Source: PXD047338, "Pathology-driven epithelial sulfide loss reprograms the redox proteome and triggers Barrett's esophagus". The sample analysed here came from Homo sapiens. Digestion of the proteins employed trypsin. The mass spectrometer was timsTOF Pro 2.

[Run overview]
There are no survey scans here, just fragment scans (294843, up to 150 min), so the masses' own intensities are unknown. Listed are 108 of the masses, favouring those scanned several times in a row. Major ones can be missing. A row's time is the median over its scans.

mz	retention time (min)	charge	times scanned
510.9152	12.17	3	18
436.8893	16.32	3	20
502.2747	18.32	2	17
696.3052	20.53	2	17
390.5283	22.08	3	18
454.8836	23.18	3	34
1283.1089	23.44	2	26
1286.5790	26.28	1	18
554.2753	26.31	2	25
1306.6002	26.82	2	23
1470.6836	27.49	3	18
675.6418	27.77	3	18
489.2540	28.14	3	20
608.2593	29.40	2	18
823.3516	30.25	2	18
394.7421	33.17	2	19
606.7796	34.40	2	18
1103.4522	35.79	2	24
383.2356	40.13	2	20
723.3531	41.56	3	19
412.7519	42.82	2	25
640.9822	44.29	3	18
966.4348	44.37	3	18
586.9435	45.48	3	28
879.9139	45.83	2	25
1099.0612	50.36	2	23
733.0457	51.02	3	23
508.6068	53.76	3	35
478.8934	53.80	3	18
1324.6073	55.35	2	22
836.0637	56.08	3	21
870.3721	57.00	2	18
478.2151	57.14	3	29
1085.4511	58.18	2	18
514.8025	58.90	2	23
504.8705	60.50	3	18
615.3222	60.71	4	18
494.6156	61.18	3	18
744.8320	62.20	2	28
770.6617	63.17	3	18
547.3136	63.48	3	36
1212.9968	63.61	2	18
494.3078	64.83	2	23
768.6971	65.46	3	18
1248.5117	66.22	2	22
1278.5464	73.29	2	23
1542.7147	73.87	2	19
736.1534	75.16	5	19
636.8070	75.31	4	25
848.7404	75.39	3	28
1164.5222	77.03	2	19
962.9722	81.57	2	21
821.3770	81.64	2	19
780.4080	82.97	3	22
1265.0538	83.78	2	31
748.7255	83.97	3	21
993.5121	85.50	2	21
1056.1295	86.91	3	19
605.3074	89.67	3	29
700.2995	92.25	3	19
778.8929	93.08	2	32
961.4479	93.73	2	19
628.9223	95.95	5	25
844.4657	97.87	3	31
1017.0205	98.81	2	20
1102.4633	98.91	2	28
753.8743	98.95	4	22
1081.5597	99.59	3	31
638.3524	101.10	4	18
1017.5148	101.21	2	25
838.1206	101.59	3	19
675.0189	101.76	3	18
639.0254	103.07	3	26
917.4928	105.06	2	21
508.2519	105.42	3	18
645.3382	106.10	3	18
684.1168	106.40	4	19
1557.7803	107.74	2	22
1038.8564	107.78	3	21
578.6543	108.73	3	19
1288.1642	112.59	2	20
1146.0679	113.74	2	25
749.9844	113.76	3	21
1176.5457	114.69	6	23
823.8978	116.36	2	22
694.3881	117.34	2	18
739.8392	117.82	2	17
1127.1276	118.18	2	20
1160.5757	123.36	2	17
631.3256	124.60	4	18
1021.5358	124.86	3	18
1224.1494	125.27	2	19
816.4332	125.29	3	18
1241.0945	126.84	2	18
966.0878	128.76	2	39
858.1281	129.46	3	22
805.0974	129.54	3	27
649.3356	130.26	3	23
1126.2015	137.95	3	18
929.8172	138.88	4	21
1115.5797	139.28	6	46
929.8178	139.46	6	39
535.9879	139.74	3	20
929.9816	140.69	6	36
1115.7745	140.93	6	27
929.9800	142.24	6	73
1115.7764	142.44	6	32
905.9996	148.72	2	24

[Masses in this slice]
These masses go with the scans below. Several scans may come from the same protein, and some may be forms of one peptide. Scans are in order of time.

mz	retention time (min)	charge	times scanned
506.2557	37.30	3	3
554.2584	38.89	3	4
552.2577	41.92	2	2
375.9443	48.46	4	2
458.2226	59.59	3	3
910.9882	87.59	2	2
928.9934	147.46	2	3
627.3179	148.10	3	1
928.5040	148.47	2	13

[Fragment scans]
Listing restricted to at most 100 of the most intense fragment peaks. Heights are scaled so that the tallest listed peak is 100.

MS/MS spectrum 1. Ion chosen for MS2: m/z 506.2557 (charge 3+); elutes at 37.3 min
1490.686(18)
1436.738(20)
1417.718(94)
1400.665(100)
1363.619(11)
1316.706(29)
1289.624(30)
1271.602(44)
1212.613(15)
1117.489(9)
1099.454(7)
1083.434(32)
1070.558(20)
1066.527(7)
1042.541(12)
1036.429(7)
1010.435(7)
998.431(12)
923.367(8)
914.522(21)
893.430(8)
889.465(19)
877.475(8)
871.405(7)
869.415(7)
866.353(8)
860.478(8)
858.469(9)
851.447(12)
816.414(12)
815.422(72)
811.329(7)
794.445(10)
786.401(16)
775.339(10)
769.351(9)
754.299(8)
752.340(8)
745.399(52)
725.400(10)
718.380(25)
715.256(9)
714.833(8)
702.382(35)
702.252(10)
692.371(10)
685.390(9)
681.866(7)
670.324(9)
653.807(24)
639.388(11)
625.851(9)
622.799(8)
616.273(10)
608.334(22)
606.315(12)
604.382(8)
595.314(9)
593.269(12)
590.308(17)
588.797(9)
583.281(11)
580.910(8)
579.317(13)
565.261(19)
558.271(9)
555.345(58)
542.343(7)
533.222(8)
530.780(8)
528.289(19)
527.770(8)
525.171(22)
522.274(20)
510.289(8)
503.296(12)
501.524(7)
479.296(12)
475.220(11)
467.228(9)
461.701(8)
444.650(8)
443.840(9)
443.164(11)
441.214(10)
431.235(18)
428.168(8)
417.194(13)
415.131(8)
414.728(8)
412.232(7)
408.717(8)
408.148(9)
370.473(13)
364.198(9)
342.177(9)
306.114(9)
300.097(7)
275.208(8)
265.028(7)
What each peak is: 275.208 = y2 +KK; 479.296 = y4 +GF; 608.334 = y5 +E; 745.399 = y6 +H; 858.469 = y7 +L; 530.780 = y8++ +W(+15.99); 1289.624 = y10 +ND; 342.177 = b3 +VQN; 364.198 = y6-H2O++; 1042.541 = y8-H2O; 522.274 = y8-NH3++; 1271.602 = y10-H2O; 1400.665 = y11-NH3
Top candidate: VQNDW(+15.99)LHEGFKK
Confidence: 0.90
Alternative assignments: nothing close
Protein: Guanylate-binding protein 6 (GBP6, Q6ZN66)

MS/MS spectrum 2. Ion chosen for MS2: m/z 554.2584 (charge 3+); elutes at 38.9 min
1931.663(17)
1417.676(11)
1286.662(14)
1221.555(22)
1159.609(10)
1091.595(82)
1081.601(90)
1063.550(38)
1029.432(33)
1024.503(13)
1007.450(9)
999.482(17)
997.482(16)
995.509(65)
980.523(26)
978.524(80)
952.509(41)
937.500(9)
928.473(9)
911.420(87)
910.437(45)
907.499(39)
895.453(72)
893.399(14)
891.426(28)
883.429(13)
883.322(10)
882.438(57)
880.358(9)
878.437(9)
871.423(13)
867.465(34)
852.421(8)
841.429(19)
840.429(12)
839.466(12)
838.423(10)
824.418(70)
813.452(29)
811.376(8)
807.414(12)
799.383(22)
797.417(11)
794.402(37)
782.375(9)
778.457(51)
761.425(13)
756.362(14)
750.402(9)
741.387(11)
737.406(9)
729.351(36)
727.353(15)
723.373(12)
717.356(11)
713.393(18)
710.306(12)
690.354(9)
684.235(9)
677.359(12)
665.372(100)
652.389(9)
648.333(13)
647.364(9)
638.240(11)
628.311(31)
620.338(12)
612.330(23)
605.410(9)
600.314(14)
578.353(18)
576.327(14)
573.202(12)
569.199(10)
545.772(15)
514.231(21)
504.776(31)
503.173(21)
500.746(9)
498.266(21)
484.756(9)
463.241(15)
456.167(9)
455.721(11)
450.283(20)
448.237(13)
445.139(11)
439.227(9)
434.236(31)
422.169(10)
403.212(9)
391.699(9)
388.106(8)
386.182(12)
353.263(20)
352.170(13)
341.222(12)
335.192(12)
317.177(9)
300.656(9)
What each peak is: 450.283 = y3 +FKR; 665.372 = y5 +SQ; 778.457 = y6 +I; 907.499 = y7 +E; 883.322 = b7; 647.364 = y5-H2O; 761.425 = y6-NH3
Top candidate: YEEM(+15.99)NAEISQFKR
Confidence: 0.99
Alternative assignments: nothing close
Protein: Guanylate-binding protein 6 (GBP6, Q6ZN66)

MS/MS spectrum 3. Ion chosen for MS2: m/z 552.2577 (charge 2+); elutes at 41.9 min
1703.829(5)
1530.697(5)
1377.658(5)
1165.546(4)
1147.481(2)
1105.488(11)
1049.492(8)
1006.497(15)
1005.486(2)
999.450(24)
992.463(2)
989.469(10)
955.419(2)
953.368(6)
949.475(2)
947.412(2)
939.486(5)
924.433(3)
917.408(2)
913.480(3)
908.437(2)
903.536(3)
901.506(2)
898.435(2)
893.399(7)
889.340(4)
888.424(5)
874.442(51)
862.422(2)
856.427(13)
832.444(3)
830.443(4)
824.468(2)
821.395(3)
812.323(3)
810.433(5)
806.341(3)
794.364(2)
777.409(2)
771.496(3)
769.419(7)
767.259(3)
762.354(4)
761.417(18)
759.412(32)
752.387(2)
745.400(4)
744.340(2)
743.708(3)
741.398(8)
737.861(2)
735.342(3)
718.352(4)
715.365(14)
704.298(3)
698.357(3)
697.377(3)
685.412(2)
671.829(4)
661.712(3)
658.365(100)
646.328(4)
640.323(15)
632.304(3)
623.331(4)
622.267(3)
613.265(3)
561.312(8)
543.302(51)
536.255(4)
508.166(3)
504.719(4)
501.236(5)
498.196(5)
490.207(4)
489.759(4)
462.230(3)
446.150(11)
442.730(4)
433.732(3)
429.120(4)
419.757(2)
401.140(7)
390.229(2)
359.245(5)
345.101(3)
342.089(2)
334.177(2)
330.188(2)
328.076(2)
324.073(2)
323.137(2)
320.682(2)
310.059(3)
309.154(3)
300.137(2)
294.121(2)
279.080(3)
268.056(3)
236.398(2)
What each peak is: 359.245 = y3 +IAR; 561.312 = y4 +W(+15.99); 658.365 = y5 +P; 759.412 = y6 +T; 874.442 = y7 +D; 989.469 = y8 +D; 345.101 = b3 +NDD; 446.150 = b4 +T; 543.302 = y4-H2O; 741.398 = y6-H2O; 856.427 = y7-H2O; 328.076 = b3-NH3; 429.120 = b4-NH3
Top candidate: NDDTPW(+15.99)IAR
Confidence: 0.75
Alternative assignments: nothing close
Protein: Guanylate-binding protein 6 (GBP6, Q6ZN66), if the peptide is right

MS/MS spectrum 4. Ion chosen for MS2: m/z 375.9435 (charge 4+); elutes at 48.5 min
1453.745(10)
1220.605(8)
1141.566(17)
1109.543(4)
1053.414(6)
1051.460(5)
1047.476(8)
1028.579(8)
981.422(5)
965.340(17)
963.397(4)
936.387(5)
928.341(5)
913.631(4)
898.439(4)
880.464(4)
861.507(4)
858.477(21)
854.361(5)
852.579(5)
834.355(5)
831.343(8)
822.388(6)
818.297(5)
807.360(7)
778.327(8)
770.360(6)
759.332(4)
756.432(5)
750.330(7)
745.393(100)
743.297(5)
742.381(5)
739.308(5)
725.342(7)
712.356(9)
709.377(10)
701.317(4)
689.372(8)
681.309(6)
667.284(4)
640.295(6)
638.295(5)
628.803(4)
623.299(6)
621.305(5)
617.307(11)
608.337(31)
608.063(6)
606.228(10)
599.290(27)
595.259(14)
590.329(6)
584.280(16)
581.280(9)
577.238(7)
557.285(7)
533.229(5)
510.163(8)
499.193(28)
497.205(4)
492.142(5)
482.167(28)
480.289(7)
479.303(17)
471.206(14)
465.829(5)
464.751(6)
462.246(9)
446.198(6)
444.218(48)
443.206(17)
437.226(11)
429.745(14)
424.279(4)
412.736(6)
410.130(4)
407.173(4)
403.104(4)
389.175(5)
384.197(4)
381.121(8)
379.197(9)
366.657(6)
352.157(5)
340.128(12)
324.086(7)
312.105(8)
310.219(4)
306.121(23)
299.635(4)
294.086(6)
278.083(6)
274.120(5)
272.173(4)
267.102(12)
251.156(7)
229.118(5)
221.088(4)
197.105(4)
Against scan 1, the neutral mass is about 16.00 Da lighter. Recurring here: scan 1's y4, y5, y6 and y7.
What each peak is: 479.303 = y4; 608.337 = y5 +E; 745.393 = y6 +H; 858.477 = y7 +L; 429.745 = y7++; 590.329 = y5-H2O; 1141.566 = y9-H2O; 628.803 = y10-NH3++; 437.226 = int WLH
Top candidate: VQNDWLHEGFKK
Confidence: 0.90
Alternative assignments: nothing close
Protein: Guanylate-binding protein 6 (GBP6, Q6ZN66)

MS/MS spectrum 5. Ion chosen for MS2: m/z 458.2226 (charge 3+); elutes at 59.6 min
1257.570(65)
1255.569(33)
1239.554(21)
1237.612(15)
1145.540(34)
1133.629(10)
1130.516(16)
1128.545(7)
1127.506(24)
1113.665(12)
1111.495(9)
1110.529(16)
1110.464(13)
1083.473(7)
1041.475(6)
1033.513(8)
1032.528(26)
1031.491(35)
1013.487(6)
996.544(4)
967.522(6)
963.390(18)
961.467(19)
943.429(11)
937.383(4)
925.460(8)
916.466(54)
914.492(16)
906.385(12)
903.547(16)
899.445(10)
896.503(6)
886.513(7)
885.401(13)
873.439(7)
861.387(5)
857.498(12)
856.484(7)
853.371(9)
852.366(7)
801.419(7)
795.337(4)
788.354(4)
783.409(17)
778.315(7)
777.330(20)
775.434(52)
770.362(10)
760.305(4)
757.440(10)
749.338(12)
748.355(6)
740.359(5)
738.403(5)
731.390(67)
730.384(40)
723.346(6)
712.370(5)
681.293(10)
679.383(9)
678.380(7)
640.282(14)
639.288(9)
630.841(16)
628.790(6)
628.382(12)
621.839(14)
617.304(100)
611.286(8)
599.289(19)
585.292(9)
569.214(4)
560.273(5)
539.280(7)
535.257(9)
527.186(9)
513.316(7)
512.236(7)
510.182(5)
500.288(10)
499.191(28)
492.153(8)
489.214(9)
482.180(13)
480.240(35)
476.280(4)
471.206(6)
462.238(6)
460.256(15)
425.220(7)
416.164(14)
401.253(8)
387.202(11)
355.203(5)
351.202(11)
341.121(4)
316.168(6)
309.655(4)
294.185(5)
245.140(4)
Relative to scan 4, this peptide measures about 128.10 Da lighter. Shifted by that mass: that scan's y4 to 351.202 (y3 here), y5 to 480.240 (y4 here), y6 to 617.304 (y5 here), y7 to 730.384 (y6 here).
What each peak is: 294.185 = y2 +FK; 351.202 = y3 +G; 480.240 = y4 +E; 617.304 = y5 +H; 730.384 = y6 +L; 916.466 = y7 +W; 1031.491 = y8 +D; 1145.540 = y9 +N; 462.238 = y4-H2O; 599.289 = y5-H2O; 712.370 = y6-H2O; 899.445 = y7-NH3; 1013.487 = y8-H2O; 1127.506 = y9-H2O; 1255.569 = y10-H2O; 628.790 = y10-NH3++
Top candidate: VQNDWLHEGFK
Confidence: 0.99
Alternative assignments: nothing close
Protein: Guanylate-binding protein 6 (GBP6, Q6ZN66)

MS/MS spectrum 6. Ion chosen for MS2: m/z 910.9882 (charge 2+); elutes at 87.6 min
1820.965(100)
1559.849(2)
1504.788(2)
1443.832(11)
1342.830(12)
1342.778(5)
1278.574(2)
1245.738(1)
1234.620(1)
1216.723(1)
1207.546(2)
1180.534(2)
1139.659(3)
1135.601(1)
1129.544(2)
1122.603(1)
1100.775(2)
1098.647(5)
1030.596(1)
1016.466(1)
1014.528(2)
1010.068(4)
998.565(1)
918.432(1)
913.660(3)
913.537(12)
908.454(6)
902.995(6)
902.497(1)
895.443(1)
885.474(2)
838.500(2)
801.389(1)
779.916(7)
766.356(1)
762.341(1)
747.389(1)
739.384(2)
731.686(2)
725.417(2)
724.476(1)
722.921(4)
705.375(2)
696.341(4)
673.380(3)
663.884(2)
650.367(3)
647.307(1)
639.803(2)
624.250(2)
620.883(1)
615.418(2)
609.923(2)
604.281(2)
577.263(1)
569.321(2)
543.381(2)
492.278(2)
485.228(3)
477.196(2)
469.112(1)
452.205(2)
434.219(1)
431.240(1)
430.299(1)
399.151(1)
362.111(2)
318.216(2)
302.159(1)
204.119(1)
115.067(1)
What each peak is: 430.299 = y4; 543.381 = y5 +L; 913.537 = y9; 1098.647 = y11 +GK; 1245.738 = y12 +F; 1342.778 = y13 +P; 1443.832 = y14 +T; 779.916 = y15++ +D; 908.454 = b8; 1207.546 = b11 +PSD; 604.281 = b11++; 639.803 = b12++ +A; 696.341 = b13++ +L; 1504.788 = b14 +I; 762.341 = b7-H2O; 902.497 = precursor-NH3++; 1820.965 = precursor
Top candidate: YVDTPFGKPSDALILGK
Confidence: 0.99
Alternative assignments: nothing close
Protein: S-methyl-5'-thioadenosine phosphorylase (MTAP, Q13126)

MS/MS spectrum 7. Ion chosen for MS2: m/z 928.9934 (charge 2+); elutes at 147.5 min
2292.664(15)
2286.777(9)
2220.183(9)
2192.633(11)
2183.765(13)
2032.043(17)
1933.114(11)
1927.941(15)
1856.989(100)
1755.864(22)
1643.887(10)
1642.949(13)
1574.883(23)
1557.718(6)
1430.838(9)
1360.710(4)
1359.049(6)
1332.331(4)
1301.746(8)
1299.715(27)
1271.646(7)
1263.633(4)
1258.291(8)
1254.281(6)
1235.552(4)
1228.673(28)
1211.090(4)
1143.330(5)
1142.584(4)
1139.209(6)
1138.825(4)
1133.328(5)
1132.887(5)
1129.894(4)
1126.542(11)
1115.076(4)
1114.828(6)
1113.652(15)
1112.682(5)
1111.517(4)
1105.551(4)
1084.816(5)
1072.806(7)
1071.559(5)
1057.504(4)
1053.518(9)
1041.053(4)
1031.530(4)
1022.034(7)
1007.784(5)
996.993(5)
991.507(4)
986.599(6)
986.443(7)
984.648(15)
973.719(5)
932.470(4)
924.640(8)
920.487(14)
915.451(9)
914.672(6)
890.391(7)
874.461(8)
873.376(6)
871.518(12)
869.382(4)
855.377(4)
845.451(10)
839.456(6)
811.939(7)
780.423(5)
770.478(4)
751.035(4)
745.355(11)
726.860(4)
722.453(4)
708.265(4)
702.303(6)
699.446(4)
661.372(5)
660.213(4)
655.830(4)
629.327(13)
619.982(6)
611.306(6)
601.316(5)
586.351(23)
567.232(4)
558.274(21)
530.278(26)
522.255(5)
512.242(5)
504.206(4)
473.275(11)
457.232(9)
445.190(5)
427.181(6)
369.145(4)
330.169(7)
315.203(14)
What each peak is: 315.203 = y3 +PAK; 473.275 = y5 +SA; 586.351 = y6 +L; 699.446 = y7 +I; 770.478 = y8 +A; 871.518 = y9 +T; 1113.652 = y11 +EL; 1228.673 = y12 +D; 1299.715 = y13 +A; 330.169 = b3 +TLD; 445.190 = b4 +N(+0.98); 558.274 = b5 +L; 873.376 = b8 +ADE; 1271.646 = b12; 427.181 = b4-H2O; 611.306 = b6-H2O; 855.377 = b8-H2O; 530.278 = a5; 920.487 = precursor-NH3++; 1856.989 = precursor; 457.232 = int LDN(+0.98)L
Top candidate: TLDN(+0.98)LADELTAILSAPAK
Confidence: 0.98
Alternative assignments: nothing close
Protein: Guanylate-binding protein 6 (GBP6, Q6ZN66)

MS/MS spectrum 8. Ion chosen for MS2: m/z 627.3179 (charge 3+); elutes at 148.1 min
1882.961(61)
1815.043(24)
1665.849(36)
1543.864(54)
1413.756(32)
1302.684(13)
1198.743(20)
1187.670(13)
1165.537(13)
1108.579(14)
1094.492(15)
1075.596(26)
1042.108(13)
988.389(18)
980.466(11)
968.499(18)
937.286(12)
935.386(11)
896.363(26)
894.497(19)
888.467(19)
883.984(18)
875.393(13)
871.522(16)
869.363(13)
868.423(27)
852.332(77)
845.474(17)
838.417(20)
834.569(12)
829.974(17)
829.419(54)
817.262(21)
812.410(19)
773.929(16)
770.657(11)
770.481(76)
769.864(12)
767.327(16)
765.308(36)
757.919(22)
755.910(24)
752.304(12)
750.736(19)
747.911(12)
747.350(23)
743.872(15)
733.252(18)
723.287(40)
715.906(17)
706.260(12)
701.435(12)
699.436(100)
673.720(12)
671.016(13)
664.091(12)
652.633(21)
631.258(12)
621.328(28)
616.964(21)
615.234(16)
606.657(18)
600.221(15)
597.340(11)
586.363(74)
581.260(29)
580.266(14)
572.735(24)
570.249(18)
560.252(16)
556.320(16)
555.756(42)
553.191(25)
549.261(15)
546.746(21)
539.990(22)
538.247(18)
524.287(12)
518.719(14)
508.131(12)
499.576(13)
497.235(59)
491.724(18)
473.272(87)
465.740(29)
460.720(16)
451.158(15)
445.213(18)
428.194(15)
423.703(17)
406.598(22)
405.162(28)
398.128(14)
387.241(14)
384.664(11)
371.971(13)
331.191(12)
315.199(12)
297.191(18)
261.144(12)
Against scan 7, the neutral mass is about 22.96 Da heavier. Recurring here: scan 7's y3, y5, y6, y7, y8 and y9.
What each peak is: 315.199 = y3 +PAK; 473.272 = y5 +SA; 586.363 = y6 +L; 699.436 = y7 +I; 770.481 = y8 +A; 871.522 = y9 +T; 1665.849 = y16; 581.260 = b5; 767.327 = b7 +AD; 896.363 = b8 +E; 297.191 = y3-H2O; 621.328 = precursor-H2O+++
Top candidate: TLDNLADELTAILSAPAK + an aluminium ion in place of three protons (+23.958 Da) (site open)
Confidence: 0.90
Alternative assignments: nothing close
Protein: Guanylate-binding protein 6 (GBP6, Q6ZN66)

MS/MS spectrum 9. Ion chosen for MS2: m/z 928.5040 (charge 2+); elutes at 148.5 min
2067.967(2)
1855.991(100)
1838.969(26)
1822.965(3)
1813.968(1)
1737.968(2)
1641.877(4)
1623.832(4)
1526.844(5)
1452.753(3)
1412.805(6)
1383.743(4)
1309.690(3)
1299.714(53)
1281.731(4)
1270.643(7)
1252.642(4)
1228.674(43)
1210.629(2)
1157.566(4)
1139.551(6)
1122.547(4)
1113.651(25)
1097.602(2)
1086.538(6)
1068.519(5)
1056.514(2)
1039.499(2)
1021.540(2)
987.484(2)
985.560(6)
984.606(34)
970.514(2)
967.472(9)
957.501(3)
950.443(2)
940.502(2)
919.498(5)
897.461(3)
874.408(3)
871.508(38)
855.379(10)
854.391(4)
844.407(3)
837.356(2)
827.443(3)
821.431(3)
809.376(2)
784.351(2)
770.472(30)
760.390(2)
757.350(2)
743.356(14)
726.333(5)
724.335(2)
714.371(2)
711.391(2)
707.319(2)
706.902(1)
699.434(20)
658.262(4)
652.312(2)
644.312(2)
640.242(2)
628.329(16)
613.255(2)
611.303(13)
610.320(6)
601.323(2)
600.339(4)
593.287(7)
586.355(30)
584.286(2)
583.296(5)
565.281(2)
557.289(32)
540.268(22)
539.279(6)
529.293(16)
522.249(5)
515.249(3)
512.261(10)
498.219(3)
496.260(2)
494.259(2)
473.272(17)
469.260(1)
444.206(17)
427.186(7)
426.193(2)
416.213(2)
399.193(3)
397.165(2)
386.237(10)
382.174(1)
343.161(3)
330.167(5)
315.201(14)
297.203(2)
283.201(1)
Against scan 7, the neutral mass is about 0.98 Da lighter. Recurring here: that scan's y5, y6, y7, y8, y9, y11, y12 and y13. Moved by the same mass: that scan's b4 to 444.206, b5 to 557.289, b12 to 1270.643.
What each peak is: 315.201 = y3 +PAK; 386.237 = y4 +A; 473.272 = y5 +S; 586.355 = y6 +L; 699.434 = y7 +I; 770.472 = y8 +A; 871.508 = y9 +T; 984.606 = y10 +L; 1113.651 = y11 +E; 1228.674 = y12 +D; 1299.714 = y13 +A; 1412.805 = y14 +L; 706.902 = y14++; 1526.844 = y15 +N; 1641.877 = y16 +D; 821.431 = y16++; 330.167 = b3 +TLD; 444.206 = b4 +N; 557.289 = b5 +L; 628.329 = b6 +A; 743.356 = b7 +D; 1086.538 = b10 +ELT; 1157.566 = b11 +A; 1270.643 = b12 +I; 1383.743 = b13 +L; 1623.832 = y16-H2O; 426.193 = b4-H2O; 427.186 = b4-NH3; 539.279 = b5-H2O; 540.268 = b5-NH3; 610.320 = b6-H2O; 611.303 = b6-NH3; 726.333 = b7-NH3; 854.391 = b8-H2O; 855.379 = b8-NH3; 967.472 = b9-H2O; 1068.519 = b10-H2O; 1139.551 = b11-H2O; 1252.642 = b12-H2O; 1452.753 = b14-H2O; 416.213 = a4; 529.293 = a5; 919.498 = precursor-H2O++; 1855.991 = precursor; 343.161 = int LDN
Top candidate: TLDNLADELTAILSAPAK
Confidence: 0.99
Alternative assignments: nothing close
Protein: Guanylate-binding protein 6 (GBP6, Q6ZN66)

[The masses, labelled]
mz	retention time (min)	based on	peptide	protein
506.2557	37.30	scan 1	VQNDW(+15.99)LHEGFKK	GBP6
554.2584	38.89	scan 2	YEEM(+15.99)NAEISQFKR	GBP6
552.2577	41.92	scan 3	NDDTPW(+15.99)IAR (uncertain)	GBP6, if the peptide is right
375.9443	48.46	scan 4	VQNDWLHEGFKK	GBP6
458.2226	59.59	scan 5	VQNDWLHEGFK	GBP6
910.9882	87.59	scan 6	YVDTPFGKPSDALILGK	MTAP
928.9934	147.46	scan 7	TLDN(+0.98)LADELTAILSAPAK	GBP6
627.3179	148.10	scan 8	TLDNLADELTAILSAPAK, carrying an aluminium ion in place of three protons (+23.958 Da) at an undetermined site	GBP6
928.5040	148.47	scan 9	TLDNLADELTAILSAPAK	GBP6

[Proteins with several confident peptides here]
- Scans 1, 2, 4, 5, 7, 8 and 9: 4 peptides of Guanylate-binding protein 6 (GBP6, Q6ZN66). These scans cover residues 555-566, 568-580 and 596-613 of its 633 residues. Scan 3 may belong here too.